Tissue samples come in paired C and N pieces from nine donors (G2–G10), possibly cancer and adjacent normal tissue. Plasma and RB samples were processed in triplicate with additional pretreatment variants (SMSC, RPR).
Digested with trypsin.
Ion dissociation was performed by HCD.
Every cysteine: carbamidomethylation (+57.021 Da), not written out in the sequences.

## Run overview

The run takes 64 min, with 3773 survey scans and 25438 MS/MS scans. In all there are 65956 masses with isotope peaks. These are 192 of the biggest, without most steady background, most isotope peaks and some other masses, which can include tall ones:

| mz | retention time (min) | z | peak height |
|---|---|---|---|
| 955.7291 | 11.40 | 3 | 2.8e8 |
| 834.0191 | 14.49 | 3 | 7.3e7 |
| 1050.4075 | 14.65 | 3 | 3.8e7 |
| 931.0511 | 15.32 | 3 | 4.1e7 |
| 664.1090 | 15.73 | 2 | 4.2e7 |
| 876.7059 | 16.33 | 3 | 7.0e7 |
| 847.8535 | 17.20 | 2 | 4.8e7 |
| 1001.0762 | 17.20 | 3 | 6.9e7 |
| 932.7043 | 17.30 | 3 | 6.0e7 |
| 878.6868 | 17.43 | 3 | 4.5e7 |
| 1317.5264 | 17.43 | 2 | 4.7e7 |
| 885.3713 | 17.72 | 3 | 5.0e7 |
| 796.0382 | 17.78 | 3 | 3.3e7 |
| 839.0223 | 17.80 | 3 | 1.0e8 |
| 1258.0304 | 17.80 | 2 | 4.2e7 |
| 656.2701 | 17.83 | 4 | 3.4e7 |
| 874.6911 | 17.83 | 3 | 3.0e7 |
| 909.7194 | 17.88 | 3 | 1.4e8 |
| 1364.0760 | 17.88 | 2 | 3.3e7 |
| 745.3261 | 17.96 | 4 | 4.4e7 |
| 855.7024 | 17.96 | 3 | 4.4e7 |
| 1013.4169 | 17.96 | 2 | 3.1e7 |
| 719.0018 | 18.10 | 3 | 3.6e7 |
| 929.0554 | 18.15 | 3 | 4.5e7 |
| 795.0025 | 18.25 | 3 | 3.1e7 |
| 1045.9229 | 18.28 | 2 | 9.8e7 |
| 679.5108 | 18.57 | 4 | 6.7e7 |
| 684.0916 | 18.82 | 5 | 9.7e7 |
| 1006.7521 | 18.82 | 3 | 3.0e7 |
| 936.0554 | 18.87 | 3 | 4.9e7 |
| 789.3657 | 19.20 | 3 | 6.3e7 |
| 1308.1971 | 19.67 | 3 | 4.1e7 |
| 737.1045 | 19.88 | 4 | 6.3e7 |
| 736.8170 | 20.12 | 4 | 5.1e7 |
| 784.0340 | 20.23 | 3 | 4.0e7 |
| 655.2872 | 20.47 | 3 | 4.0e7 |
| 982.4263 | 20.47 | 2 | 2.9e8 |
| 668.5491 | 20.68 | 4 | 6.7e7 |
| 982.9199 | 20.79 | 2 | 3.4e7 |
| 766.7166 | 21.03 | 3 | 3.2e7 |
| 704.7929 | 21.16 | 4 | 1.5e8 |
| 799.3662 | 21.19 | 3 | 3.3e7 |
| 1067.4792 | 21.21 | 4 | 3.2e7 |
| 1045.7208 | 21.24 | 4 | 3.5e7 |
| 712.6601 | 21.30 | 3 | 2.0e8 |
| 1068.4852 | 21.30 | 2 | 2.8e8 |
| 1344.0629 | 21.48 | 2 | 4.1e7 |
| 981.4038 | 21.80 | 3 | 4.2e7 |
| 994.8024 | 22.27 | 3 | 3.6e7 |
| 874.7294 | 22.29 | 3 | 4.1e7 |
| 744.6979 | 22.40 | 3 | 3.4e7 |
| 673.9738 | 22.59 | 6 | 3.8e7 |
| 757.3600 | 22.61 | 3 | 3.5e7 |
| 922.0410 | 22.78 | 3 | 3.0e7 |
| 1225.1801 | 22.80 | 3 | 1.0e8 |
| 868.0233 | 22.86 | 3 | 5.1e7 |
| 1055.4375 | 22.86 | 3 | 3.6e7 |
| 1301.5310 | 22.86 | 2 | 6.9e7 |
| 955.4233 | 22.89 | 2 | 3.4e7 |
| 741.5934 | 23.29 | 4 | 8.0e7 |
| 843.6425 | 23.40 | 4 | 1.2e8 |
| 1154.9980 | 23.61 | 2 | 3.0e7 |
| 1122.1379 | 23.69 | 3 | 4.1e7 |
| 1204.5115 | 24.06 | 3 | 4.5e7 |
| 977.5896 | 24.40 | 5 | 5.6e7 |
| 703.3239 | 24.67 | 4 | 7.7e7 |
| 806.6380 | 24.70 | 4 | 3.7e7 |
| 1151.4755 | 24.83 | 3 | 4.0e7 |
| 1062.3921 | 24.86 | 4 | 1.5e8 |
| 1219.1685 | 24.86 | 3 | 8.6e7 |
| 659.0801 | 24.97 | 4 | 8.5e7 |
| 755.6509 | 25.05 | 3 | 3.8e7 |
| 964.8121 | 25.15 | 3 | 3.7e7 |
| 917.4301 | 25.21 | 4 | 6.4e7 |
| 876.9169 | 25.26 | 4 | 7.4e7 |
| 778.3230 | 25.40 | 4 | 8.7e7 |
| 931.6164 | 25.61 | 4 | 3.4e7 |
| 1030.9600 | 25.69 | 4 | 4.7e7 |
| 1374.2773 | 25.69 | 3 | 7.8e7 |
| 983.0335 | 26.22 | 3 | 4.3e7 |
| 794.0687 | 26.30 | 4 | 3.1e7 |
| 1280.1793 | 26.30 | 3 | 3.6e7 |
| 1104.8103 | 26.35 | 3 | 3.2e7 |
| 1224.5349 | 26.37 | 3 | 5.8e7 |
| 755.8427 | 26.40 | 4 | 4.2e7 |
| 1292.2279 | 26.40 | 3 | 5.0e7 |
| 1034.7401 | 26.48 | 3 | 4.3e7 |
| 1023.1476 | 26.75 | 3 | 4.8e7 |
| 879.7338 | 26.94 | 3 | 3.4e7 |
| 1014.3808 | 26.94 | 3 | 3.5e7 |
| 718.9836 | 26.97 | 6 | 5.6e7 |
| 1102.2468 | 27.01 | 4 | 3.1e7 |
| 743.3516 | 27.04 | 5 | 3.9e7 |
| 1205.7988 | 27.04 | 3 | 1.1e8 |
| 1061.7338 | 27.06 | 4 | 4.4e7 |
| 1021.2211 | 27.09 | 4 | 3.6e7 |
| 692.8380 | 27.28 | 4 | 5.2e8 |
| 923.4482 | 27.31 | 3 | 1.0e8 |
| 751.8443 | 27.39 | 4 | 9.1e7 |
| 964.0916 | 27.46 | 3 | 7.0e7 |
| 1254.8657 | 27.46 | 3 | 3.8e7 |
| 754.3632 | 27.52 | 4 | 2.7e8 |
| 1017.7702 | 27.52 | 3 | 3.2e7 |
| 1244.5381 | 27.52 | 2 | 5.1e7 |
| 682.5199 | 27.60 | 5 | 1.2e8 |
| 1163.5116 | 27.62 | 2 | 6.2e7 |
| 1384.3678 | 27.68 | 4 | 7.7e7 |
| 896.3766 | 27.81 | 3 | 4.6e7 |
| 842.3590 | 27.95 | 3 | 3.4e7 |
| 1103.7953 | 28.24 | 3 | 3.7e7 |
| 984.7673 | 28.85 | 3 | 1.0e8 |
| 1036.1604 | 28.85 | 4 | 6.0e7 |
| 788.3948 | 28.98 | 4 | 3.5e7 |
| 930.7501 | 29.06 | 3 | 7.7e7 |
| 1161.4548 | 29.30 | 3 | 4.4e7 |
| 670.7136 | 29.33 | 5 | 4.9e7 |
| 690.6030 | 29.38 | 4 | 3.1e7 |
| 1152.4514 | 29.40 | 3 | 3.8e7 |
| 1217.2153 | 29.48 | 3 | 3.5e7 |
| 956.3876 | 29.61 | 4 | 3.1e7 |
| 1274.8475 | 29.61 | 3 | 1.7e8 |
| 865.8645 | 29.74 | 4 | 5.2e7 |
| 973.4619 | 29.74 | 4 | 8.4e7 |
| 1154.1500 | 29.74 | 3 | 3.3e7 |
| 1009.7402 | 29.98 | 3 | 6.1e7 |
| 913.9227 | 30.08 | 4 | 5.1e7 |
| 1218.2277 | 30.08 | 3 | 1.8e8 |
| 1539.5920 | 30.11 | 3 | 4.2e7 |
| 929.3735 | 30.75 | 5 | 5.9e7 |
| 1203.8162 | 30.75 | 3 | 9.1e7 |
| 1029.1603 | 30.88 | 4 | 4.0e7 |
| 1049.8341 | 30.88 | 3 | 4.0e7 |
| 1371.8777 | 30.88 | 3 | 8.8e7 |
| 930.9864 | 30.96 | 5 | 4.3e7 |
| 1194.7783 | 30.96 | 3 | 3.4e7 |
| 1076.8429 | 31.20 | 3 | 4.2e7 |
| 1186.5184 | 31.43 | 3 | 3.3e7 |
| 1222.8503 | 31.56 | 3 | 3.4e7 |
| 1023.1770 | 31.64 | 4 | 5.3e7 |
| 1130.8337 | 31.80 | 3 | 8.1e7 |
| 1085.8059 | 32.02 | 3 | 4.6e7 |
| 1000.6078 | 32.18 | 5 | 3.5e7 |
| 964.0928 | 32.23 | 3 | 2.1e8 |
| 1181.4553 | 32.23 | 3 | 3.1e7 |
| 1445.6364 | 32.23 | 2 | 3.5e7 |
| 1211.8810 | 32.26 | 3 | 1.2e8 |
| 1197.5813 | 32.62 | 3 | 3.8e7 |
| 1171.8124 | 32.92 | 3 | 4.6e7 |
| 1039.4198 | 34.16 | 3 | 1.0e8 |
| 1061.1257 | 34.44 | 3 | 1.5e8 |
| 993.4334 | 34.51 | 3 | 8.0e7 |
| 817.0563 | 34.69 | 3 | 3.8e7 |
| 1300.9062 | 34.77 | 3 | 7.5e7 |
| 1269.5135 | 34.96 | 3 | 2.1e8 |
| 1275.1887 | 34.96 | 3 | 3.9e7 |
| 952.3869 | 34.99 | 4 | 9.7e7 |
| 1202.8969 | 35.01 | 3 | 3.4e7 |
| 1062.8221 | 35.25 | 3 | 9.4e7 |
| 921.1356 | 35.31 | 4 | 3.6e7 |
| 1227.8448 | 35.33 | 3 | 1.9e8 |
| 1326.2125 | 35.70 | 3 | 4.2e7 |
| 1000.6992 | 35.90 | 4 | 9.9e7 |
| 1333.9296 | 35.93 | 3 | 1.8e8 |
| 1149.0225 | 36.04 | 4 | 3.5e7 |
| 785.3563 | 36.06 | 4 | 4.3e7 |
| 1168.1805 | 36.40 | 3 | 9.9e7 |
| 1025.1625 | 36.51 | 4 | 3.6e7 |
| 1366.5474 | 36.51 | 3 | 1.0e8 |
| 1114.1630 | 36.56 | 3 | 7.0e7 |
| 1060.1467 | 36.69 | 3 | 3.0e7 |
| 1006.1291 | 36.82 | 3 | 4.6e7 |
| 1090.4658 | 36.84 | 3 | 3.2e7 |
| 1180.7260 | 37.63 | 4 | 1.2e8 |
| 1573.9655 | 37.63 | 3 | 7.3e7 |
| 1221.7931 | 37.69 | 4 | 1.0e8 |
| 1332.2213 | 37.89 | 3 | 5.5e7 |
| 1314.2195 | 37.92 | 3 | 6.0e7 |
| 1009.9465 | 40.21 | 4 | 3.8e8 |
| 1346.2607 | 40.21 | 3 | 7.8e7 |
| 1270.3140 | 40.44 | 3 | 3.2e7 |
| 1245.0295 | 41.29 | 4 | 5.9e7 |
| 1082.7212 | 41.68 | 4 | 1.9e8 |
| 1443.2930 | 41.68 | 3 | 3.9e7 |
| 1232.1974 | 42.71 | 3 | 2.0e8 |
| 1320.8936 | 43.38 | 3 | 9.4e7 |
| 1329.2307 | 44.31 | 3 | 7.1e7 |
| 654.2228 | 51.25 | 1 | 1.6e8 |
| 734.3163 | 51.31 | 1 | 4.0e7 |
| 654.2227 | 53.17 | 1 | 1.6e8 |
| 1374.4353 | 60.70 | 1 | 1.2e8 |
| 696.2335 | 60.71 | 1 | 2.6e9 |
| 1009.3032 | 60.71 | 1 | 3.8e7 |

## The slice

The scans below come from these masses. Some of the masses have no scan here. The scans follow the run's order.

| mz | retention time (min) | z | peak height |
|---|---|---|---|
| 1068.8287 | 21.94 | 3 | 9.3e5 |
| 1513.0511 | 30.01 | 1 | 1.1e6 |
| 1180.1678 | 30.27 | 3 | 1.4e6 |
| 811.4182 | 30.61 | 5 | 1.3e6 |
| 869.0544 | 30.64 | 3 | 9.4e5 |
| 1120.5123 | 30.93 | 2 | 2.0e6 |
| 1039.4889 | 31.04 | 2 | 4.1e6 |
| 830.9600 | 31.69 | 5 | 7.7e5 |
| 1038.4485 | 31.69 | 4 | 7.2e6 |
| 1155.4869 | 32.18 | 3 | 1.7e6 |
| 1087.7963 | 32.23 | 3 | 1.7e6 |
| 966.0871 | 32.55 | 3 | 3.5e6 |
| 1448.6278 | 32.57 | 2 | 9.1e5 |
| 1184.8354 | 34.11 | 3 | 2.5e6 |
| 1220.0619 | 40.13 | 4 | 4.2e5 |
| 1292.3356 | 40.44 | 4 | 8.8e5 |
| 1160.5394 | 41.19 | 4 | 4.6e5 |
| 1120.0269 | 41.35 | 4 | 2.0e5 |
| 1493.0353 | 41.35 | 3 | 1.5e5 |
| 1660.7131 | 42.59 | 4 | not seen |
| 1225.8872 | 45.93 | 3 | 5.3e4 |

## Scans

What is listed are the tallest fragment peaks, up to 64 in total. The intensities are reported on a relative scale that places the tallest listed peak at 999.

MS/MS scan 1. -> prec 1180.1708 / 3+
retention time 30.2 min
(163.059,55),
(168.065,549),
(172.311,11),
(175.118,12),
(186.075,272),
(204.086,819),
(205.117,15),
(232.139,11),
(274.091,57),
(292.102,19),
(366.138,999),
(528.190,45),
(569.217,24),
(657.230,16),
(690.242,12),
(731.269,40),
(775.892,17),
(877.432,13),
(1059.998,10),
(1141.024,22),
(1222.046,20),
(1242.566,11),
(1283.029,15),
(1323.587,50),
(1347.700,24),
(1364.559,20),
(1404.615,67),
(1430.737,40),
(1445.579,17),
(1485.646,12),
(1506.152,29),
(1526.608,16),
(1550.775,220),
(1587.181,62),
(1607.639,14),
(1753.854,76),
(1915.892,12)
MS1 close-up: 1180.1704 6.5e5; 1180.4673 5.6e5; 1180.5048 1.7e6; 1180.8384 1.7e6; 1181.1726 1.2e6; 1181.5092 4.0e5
Likeliest peptide: unidentified

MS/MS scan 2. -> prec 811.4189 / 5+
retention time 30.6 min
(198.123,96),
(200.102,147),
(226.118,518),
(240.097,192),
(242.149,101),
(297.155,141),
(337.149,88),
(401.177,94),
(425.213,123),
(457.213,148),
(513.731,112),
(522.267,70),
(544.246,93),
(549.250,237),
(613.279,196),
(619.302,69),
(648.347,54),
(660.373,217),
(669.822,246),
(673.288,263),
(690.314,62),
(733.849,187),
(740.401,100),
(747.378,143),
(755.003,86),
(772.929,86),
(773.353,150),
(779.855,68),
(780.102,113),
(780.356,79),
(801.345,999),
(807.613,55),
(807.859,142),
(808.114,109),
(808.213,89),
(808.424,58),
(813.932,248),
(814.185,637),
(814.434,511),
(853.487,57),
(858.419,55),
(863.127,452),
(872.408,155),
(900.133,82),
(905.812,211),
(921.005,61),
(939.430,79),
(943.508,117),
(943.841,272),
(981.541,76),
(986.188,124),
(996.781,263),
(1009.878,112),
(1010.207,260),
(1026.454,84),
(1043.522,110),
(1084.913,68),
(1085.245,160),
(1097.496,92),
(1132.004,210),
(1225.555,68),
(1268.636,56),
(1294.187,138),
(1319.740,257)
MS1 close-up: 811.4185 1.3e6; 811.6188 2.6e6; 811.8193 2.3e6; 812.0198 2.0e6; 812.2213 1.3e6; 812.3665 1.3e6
Likeliest peptide: RGQDSEQPQAQLQPEAQLHAPAQPQPQLQLQLQSHK
Confidence: 0.90
Next best: n/a
Ion assignments: [(801.35, "b7"), (226.12, "int. QP"), (863.13, "y23^3"), (943.84, "y25^3 13C"), (673.29, "b6"), (1010.21, "y27^3 13C"), (1319.74, "y11"), (669.82, "b12^2"), (549.25, "b10^2"), (660.37, "y11^2"), (905.81, "y24^3"), (613.28, "b11^2"), (733.85, "b13^2"), (1085.25, "y29^3 13C"), (773.35, "a7"), (457.21, "b4"), (200.10, "int. QA"), (297.16, "int. PQA"), (1294.19, "y23^2"), (986.19, "y26^3"), (425.21, "int. QPQA"), (943.51, "y25^3"), (513.73, "b9^2"), (1009.88, "y27^3"), (242.15, "int. QL"), (740.40, "y6"), (198.12, "int. QP-CO"), (401.18, "b7^2"), (544.25, "b5"), (1097.50, "b10"), (337.15, "b6^2"), (772.93, "y13^2"), (1026.45, "b9"), (981.54, "y8"), (522.27, "int. PAQPQ"), (1084.91, "y29^3"), (1225.56, "b11"), (921.01, "y16^2"), (853.49, "y7")]

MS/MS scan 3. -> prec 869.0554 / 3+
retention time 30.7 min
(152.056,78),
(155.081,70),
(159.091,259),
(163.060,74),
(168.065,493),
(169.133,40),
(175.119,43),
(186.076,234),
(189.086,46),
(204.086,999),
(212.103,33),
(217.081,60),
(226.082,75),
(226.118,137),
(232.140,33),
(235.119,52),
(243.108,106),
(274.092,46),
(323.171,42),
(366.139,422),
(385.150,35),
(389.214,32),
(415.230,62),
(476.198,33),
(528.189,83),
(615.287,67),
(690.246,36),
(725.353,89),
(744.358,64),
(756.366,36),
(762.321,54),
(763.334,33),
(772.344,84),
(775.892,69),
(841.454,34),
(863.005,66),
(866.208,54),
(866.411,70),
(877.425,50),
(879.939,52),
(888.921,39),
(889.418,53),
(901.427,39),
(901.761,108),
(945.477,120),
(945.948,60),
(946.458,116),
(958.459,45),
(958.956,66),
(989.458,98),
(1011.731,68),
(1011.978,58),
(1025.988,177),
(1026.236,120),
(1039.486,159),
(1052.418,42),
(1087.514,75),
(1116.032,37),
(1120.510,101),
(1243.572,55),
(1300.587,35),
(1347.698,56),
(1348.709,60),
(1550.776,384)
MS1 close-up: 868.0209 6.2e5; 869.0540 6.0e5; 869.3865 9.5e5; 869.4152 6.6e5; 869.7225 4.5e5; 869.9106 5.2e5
Likeliest peptide: ALGFENATQALGR, glycosylated (about 1257 Da of glycan, composition uncertain)
Confidence: 0.90
Next best: n/a
Ion assignments: [(204.09, "HexNAc"), (168.07, "HexNAc-2H2O"), (366.14, "HexHexNAc"), (1550.78, "Y1"), (186.08, "HexNAc-H2O"), (1039.49, "Y4^2"), (1120.51, "Y5^2"), (528.19, "Hex2HexNAc"), (775.89, "Y1^2"), (615.29, "b6-NH3"), (958.96, "Y3^2 13C"), (1348.71, "Y0 13C"), (1347.70, "Y0"), (877.43, "Y2^2"), (958.46, "Y3^2"), (175.12, "y1"), (232.14, "y2"), (389.21, "b4")]

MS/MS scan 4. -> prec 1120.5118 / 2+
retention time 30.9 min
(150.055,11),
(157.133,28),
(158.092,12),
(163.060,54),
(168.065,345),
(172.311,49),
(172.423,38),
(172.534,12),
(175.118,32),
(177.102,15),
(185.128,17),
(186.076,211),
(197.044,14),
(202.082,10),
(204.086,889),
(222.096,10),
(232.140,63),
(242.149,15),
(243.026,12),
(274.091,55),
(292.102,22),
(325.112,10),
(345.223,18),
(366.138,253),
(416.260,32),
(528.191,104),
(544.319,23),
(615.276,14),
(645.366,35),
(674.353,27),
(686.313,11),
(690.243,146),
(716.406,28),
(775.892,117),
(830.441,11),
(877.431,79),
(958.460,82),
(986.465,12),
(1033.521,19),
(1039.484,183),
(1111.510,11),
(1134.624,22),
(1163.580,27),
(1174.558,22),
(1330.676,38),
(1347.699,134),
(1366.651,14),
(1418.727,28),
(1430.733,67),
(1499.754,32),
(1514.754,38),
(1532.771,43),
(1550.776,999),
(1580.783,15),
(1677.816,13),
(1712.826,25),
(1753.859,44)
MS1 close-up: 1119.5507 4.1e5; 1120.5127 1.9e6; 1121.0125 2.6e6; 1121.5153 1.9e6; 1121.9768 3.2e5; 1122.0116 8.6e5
Likeliest peptide: ALGFENATQALGR, glycosylated (about 892 Da of glycan, composition uncertain)
Confidence: 0.90
Next best: n/a
Ion assignments: [(1550.78, "Y1"), (204.09, "HexNAc"), (168.07, "HexNAc-2H2O"), (366.14, "HexHexNAc"), (186.08, "HexNAc-H2O"), (1039.48, "Y4^2"), (1347.70, "Y0"), (775.89, "Y1^2"), (528.19, "Hex2HexNAc"), (958.46, "Y3^2"), (877.43, "Y2^2"), (232.14, "y2"), (1753.86, "Y2"), (645.37, "y6"), (416.26, "y4"), (175.12, "y1"), (157.13, "a2"), (716.41, "y7"), (674.35, "Y0^2"), (1163.58, "y11"), (544.32, "y5"), (345.22, "y3"), (185.13, "b2"), (242.15, "b3"), (615.28, "b6-NH3"), (158.09, "y1-NH3"), (986.47, "b10-NH3"), (686.31, "b7-NH3"), (830.44, "y8")]

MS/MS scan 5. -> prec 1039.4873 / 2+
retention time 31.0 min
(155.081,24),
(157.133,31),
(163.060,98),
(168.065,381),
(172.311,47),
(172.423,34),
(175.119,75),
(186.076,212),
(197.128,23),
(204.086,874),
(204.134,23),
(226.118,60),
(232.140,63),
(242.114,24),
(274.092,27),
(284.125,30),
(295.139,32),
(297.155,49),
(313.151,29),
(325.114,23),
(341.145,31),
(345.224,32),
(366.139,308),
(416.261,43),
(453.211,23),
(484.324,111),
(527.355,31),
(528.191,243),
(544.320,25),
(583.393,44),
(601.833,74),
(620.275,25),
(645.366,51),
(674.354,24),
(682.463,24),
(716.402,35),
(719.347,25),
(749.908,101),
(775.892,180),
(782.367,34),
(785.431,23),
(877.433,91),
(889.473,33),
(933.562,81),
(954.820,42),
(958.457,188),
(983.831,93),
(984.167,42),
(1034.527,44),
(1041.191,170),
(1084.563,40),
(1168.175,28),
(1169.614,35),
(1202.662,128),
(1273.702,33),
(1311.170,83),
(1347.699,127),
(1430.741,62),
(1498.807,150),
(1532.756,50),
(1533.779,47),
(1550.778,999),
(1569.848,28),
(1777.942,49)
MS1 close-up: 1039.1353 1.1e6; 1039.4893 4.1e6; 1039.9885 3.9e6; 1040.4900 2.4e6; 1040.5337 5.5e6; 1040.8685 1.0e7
Likeliest peptide: ALGFEN[Glycan:HexNAc2Hex2]ATQALGR
Confidence: 0.90
Next best: n/a
Ion assignments: [(1550.78, "Y1"), (204.09, "HexNAc"), (168.07, "HexNAc-2H2O"), (366.14, "HexHexNAc"), (528.19, "Hex2HexNAc"), (186.08, "HexNAc-H2O"), (958.46, "Y3^2"), (775.89, "Y1^2"), (1347.70, "Y0"), (877.43, "Y2^2"), (175.12, "y1"), (232.14, "y2"), (645.37, "y6"), (416.26, "y4"), (716.40, "y7"), (345.22, "y3"), (157.13, "a2"), (544.32, "y5"), (674.35, "Y0^2")]

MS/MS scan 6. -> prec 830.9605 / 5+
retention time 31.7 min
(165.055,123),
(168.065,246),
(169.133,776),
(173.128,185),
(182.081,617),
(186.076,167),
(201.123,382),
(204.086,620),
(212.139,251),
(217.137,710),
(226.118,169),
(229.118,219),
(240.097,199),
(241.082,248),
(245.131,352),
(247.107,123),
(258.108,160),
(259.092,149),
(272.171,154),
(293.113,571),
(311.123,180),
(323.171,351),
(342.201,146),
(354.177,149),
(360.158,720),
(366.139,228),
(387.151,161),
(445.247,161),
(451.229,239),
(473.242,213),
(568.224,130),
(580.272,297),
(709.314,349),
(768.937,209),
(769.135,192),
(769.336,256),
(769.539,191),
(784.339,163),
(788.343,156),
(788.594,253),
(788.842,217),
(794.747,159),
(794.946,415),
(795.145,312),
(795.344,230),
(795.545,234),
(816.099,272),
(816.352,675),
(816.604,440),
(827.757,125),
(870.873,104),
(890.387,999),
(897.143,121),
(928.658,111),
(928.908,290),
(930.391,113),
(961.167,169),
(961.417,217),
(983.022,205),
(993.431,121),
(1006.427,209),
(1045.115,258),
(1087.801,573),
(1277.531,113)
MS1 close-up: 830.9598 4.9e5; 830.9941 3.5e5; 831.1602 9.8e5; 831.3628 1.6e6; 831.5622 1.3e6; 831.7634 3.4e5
Likeliest peptide: LMDILYASEEHEGHTEEPEAEEQAHEQQPPQQEEY
Confidence: 0.90
Next best: n/a
Ion assignments: [(890.39, "y7"), (360.16, "b3"), (217.14, "a2"), (182.08, "y1"), (1087.80, "b28^3"), (293.11, "y2-H2O"), (245.13, "b2"), (323.17, "int. QPP"), (709.31, "int. PPQQEE"), (580.27, "int. PPQQE"), (1045.12, "b27^3"), (451.23, "int. QQPP"), (473.24, "b4"), (311.12, "y2"), (387.15, "int. EEQ"), (445.25, "a4"), (354.18, "int. QQP"), (342.20, "int. DIL"), (568.22, "y4"), (870.87, "y14^2")]

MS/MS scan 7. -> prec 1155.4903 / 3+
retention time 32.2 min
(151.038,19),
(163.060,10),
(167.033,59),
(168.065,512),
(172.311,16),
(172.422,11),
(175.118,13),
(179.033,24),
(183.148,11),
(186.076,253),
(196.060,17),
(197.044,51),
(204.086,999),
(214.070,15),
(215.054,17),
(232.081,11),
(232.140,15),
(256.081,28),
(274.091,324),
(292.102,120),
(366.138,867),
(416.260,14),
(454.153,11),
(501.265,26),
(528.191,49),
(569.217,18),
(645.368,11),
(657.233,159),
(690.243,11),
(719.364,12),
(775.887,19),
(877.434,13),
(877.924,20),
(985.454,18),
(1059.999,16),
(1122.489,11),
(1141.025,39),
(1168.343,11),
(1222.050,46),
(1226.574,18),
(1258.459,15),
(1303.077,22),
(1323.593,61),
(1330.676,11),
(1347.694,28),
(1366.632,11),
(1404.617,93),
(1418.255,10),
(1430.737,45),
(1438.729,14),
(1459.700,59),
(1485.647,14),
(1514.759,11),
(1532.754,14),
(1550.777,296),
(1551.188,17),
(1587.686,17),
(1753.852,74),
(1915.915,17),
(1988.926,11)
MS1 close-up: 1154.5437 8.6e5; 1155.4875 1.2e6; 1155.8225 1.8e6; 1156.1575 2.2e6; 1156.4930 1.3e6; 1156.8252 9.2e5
Likeliest peptide: ALGFEN[Glycan:HexNAc5Hex5NeuAc1]ATQALGR
Confidence: 0.90
Next best: n/a
Ion assignments: [(204.09, "HexNAc"), (366.14, "HexHexNAc"), (168.07, "HexNAc-2H2O"), (274.09, "NeuAc-H2O"), (1550.78, "Y1"), (186.08, "HexNAc-H2O"), (657.23, "HexHexNAcNeuAc"), (292.10, "NeuAc"), (1753.85, "Y2"), (528.19, "Hex2HexNAc"), (1347.69, "Y0"), (775.89, "Y1^2"), (985.45, "b10-H2O"), (1915.92, "Y3"), (232.14, "y2"), (416.26, "y4"), (175.12, "y1"), (877.43, "Y2^2"), (645.37, "y6")]

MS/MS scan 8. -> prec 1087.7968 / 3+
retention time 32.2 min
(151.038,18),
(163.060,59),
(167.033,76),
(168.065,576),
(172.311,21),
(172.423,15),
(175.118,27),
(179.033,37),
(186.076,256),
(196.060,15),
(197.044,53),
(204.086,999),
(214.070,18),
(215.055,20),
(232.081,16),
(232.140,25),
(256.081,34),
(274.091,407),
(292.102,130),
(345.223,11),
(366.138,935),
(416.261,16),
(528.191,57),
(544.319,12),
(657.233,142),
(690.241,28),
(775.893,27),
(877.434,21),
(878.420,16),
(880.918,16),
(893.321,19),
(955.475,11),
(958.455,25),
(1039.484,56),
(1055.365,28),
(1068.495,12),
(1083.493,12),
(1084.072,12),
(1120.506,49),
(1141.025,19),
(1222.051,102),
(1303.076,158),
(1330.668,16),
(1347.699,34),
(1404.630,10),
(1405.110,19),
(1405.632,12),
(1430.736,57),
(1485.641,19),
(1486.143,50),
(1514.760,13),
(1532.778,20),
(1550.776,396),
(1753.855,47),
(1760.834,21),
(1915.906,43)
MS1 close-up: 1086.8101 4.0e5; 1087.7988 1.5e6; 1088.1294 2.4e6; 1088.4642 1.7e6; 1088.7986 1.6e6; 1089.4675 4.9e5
Likeliest peptide: ALGFEN[Glycan:HexNAc4Hex5NeuAc1]ATQALGR
Confidence: 0.90
Next best: n/a
Ion assignments: [(204.09, "HexNAc"), (366.14, "HexHexNAc"), (168.07, "HexNAc-2H2O"), (274.09, "NeuAc-H2O"), (1550.78, "Y1"), (186.08, "HexNAc-H2O"), (657.23, "HexHexNAcNeuAc"), (292.10, "NeuAc"), (528.19, "Hex2HexNAc"), (1039.48, "Y4^2"), (1120.51, "Y5^2"), (1753.86, "Y2"), (1915.91, "Y3"), (1347.70, "Y0"), (775.89, "Y1^2"), (175.12, "y1"), (232.14, "y2"), (958.46, "Y3^2"), (877.43, "Y2^2"), (416.26, "y4"), (544.32, "y5"), (345.22, "y3")]

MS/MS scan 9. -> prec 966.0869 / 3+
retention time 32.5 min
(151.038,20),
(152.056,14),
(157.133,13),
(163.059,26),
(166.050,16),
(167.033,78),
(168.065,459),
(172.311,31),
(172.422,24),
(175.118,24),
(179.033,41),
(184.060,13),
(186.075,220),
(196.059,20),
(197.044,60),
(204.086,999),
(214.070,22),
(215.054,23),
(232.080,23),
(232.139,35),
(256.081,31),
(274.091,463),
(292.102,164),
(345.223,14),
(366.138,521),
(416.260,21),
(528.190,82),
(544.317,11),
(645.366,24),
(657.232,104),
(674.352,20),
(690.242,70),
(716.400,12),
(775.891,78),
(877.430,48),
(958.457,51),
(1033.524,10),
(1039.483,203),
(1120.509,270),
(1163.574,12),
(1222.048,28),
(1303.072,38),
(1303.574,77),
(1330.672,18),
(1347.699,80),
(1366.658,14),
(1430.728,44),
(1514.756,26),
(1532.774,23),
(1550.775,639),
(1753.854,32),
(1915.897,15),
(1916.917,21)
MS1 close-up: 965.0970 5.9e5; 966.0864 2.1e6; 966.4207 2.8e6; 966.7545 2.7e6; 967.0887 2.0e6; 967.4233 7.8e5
Likeliest peptide: ALGFEN[Glycan:HexNAc3Hex4NeuAc1]ATQALGR
Confidence: 0.90
Next best: n/a
Ion assignments: [(204.09, "HexNAc"), (1550.78, "Y1"), (366.14, "HexHexNAc"), (274.09, "NeuAc-H2O"), (168.07, "HexNAc-2H2O"), (1120.51, "Y5^2"), (186.08, "HexNAc-H2O"), (1039.48, "Y4^2"), (292.10, "NeuAc"), (657.23, "HexHexNAcNeuAc"), (528.19, "Hex2HexNAc"), (1347.70, "Y0"), (775.89, "Y1^2"), (958.46, "Y3^2"), (877.43, "Y2^2"), (232.14, "y2"), (1753.85, "Y2"), (645.37, "y6"), (175.12, "y1"), (416.26, "y4"), (674.35, "Y0^2"), (1915.90, "Y3"), (345.22, "y3"), (157.13, "a2"), (1163.57, "y11"), (716.40, "y7"), (544.32, "y5")]

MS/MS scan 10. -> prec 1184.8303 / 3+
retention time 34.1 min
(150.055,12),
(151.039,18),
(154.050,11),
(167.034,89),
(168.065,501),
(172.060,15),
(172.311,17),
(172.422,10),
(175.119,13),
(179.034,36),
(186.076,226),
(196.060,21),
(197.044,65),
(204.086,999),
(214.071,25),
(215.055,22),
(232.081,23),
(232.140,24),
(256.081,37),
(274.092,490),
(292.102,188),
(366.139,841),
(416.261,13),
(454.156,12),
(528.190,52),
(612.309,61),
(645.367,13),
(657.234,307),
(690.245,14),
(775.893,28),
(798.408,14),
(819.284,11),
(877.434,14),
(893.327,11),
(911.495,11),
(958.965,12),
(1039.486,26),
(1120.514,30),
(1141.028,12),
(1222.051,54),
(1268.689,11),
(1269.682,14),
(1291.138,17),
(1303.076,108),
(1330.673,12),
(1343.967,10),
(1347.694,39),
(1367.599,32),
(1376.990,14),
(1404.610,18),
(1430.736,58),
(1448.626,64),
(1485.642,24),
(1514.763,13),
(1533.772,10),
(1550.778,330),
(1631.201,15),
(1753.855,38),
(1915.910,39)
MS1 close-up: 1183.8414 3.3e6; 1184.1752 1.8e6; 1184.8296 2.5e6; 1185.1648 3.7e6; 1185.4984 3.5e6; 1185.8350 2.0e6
Likeliest peptide: ALGFEN[Glycan:HexNAc4Hex5NeuAc2]ATQALGR
Confidence: 0.90
Next best: n/a
Ion assignments: [(204.09, "HexNAc"), (366.14, "HexHexNAc"), (168.07, "HexNAc-2H2O"), (274.09, "NeuAc-H2O"), (1550.78, "Y1"), (657.23, "HexHexNAcNeuAc"), (186.08, "HexNAc-H2O"), (292.10, "NeuAc"), (528.19, "Hex2HexNAc"), (1915.91, "Y3"), (1347.69, "Y0"), (1753.86, "Y2"), (1120.51, "Y5^2"), (775.89, "Y1^2"), (1039.49, "Y4^2"), (232.14, "y2"), (877.43, "Y2^2"), (416.26, "y4"), (175.12, "y1"), (645.37, "y6")]

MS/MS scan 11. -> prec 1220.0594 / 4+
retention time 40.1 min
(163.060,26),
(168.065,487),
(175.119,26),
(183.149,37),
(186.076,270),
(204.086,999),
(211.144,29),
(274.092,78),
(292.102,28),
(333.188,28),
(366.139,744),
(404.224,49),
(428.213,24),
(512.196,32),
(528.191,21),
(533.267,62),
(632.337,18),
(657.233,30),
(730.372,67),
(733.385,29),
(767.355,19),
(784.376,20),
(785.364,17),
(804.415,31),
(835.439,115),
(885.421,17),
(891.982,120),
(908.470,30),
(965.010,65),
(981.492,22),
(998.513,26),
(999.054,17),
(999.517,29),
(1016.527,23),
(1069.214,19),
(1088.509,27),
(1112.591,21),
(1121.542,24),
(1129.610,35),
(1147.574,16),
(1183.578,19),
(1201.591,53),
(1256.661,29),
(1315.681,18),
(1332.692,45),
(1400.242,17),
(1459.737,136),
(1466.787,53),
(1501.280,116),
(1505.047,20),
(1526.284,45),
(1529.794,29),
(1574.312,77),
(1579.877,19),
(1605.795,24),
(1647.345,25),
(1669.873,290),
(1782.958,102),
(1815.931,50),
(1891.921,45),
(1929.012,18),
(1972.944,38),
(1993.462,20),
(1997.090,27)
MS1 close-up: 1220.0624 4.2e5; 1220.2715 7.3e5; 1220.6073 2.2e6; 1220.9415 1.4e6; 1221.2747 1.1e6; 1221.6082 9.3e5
Likeliest peptide: EANLTSSVTILPLPLQNATVEAGTR with an N-glycan of about 2280 Da, composition not settled, taking the precursor as the M+2 isotope peak
Confidence: 0.90
Next best: n/a
Ion assignments: [(204.09, "HexNAc"), (366.14, "HexHexNAc"), (168.07, "HexNAc-2H2O"), (186.08, "HexNAc-H2O"), (1501.28, "Y2^2"), (1574.31, "Y2+Fuc^2"), (533.27, "y5"), (1466.79, "y14"), (404.22, "y4"), (183.15, "int. LP-CO"), (1129.61, "b11"), (512.20, "HexHexNAcFuc"), (804.42, "y8"), (1256.66, "y12"), (211.14, "int. LP"), (733.39, "y7"), (999.52, "b10-H2O 13C"), (333.19, "y3"), (998.51, "b10-H2O"), (175.12, "y1"), (428.21, "b4"), (1016.53, "b10"), (1112.59, "b11-NH3"), (528.19, "Hex2HexNAc"), (784.38, "b8-H2O"), (1579.88, "y15"), (632.34, "y6"), (785.36, "b8-NH3"), (885.42, "b9-H2O")]

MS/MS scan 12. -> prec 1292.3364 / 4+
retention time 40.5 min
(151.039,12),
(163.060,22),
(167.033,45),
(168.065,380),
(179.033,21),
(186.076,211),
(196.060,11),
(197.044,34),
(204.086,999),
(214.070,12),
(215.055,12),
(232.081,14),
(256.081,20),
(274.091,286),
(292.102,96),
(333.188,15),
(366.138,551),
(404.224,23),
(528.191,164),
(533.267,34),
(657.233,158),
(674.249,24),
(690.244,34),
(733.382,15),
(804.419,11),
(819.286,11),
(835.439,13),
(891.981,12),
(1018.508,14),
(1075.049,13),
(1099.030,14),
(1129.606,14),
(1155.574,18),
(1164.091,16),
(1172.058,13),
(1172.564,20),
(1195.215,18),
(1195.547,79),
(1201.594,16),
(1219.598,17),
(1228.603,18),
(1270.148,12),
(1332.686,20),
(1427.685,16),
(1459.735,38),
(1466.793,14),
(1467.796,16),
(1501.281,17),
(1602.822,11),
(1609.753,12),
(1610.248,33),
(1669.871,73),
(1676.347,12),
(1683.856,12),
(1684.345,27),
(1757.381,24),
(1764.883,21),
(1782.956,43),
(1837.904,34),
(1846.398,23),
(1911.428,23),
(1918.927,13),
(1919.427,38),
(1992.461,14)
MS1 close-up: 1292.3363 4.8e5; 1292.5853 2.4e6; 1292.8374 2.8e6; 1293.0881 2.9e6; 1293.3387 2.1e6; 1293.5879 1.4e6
Likeliest peptide: no peptide assigned

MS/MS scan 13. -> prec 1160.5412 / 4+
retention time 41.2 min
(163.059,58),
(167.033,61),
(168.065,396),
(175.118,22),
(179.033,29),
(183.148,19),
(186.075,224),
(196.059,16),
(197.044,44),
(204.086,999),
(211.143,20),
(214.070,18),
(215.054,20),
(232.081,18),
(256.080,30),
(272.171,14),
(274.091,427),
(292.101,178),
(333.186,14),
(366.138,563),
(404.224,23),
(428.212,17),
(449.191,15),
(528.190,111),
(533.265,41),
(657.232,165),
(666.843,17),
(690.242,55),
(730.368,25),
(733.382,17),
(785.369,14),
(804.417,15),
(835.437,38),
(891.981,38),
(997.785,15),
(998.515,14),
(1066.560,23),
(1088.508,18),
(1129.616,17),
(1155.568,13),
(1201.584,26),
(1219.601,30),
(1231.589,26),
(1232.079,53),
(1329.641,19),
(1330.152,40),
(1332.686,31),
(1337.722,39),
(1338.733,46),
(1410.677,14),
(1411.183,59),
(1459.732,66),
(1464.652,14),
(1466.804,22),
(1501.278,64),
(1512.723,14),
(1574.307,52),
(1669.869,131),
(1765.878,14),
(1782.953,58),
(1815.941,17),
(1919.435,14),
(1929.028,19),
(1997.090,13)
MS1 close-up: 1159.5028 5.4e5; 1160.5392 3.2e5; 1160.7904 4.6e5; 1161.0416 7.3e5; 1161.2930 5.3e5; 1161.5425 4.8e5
Likeliest peptide: not identified

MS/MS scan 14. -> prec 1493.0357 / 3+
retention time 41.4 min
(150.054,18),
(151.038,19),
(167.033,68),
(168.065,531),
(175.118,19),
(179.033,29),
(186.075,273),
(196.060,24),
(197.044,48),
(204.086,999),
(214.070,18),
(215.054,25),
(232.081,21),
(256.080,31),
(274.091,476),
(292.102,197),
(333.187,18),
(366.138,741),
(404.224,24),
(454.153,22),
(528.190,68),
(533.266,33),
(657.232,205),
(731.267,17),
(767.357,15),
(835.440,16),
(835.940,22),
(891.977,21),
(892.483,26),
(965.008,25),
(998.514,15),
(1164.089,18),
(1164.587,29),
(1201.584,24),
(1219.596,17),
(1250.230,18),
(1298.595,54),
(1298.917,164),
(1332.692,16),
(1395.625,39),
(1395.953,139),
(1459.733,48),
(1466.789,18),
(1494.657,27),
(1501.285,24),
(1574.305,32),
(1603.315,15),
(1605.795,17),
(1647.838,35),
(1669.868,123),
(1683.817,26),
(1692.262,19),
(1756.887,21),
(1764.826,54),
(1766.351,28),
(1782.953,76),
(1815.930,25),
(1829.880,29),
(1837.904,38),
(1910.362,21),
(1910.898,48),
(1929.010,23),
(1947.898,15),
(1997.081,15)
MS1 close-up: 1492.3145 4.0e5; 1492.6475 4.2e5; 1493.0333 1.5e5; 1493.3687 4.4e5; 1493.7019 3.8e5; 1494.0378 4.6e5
Likeliest peptide: EANLTSSVTILPLPLQNATVEAGTR, glycosylated (about 1882 Da of glycan, composition uncertain)
Confidence: 0.90
Next best: n/a
Ion assignments: [(204.09, "HexNAc"), (366.14, "HexHexNAc"), (168.07, "HexNAc-2H2O"), (274.09, "NeuAc-H2O"), (186.08, "HexNAc-H2O"), (657.23, "HexHexNAcNeuAc"), (292.10, "NeuAc"), (528.19, "Hex2HexNAc"), (533.27, "y5"), (1574.31, "Y2+Fuc^2"), (1501.29, "Y2^2"), (404.22, "y4"), (175.12, "y1"), (1466.79, "y14"), (333.19, "y3"), (998.51, "b10-H2O")]

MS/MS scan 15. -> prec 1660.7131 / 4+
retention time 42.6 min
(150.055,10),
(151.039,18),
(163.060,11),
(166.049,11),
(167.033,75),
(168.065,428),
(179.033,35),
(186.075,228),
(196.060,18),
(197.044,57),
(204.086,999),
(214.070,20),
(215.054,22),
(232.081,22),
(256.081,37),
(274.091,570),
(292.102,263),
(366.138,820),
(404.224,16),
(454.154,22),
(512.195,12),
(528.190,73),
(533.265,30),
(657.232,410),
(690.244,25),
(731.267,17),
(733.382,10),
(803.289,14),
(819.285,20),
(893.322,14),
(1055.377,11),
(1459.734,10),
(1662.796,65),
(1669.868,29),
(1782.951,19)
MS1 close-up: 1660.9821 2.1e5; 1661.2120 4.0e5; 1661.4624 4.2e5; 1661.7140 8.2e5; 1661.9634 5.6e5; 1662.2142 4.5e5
Likeliest peptide: unknown

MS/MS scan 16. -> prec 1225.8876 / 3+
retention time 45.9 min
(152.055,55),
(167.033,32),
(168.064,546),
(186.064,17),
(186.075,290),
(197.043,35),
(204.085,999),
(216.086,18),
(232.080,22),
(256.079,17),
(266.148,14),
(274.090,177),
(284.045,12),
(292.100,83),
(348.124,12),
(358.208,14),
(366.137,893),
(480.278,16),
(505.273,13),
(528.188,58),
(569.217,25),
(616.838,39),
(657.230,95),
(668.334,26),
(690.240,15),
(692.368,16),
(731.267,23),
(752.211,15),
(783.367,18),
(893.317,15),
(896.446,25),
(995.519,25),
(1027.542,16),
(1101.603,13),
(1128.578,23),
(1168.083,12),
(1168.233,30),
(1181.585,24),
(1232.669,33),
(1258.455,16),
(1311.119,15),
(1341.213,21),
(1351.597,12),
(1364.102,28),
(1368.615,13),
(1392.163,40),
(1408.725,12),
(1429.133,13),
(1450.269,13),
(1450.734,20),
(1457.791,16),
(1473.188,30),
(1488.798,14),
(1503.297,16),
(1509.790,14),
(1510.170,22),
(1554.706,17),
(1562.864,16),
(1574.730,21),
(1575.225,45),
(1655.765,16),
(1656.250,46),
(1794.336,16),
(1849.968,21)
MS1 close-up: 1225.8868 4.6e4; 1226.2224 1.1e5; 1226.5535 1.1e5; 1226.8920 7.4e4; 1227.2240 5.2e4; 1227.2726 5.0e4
Likeliest peptide: LNITNIWVLDYFGGPK with an N-glycan of about 1826 Da, composition not settled
Confidence: 0.90
Next best: n/a
Ion assignments: [(204.09, "HexNAc"), (366.14, "HexHexNAc"), (168.06, "HexNAc-2H2O"), (186.08, "HexNAc-H2O"), (528.19, "Hex2HexNAc"), (668.33, "y6"), (995.52, "y9"), (896.45, "y8"), (1181.59, "y10"), (1128.58, "Y2^2"), (1849.97, "Y0"), (783.37, "y7"), (358.21, "y4"), (1509.79, "y13"), (505.27, "y5"), (1408.73, "y12")]

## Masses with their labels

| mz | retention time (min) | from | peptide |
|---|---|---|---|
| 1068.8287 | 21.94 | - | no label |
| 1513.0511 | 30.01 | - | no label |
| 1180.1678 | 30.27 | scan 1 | no label |
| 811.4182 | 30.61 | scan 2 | RGQDSEQPQAQLQPEAQLHAPAQPQPQLQLQLQSHK |
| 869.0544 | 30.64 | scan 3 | ALGFENATQALGR plus an N-glycan near 1257 Da; its composition is open |
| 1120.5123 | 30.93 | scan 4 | ALGFENATQALGR carrying about 892 Da of N-glycan of unsettled composition |
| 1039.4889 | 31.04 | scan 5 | ALGFEN[Glycan:HexNAc2Hex2]ATQALGR |
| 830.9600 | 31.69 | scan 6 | LMDILYASEEHEGHTEEPEAEEQAHEQQPPQQEEY |
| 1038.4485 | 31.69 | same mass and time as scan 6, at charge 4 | LMDILYASEEHEGHTEEPEAEEQAHEQQPPQQEEY |
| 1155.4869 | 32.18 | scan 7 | ALGFEN[Glycan:HexNAc5Hex5NeuAc1]ATQALGR |
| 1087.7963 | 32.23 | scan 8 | ALGFEN[Glycan:HexNAc4Hex5NeuAc1]ATQALGR |
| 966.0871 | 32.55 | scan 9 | ALGFEN[Glycan:HexNAc3Hex4NeuAc1]ATQALGR |
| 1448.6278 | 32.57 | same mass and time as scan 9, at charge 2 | ALGFEN[Glycan:HexNAc3Hex4NeuAc1]ATQALGR |
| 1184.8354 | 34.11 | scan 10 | ALGFEN[Glycan:HexNAc4Hex5NeuAc2]ATQALGR |
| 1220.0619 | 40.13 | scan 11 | EANLTSSVTILPLPLQNATVEAGTR with an N-glycan of about 2280 Da, composition not settled, taking the precursor as the M+2 isotope peak |
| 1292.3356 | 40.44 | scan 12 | no label |
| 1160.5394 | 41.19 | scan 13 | no label |
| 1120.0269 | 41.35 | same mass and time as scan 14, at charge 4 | EANLTSSVTILPLPLQNATVEAGTR plus an N-glycan near 1882 Da; its composition is open |
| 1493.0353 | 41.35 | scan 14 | EANLTSSVTILPLPLQNATVEAGTR plus an N-glycan near 1882 Da; its composition is open |
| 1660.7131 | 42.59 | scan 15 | no label |
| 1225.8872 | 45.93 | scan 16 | LNITNIWVLDYFGGPK plus an N-glycan near 1826 Da; its composition is open |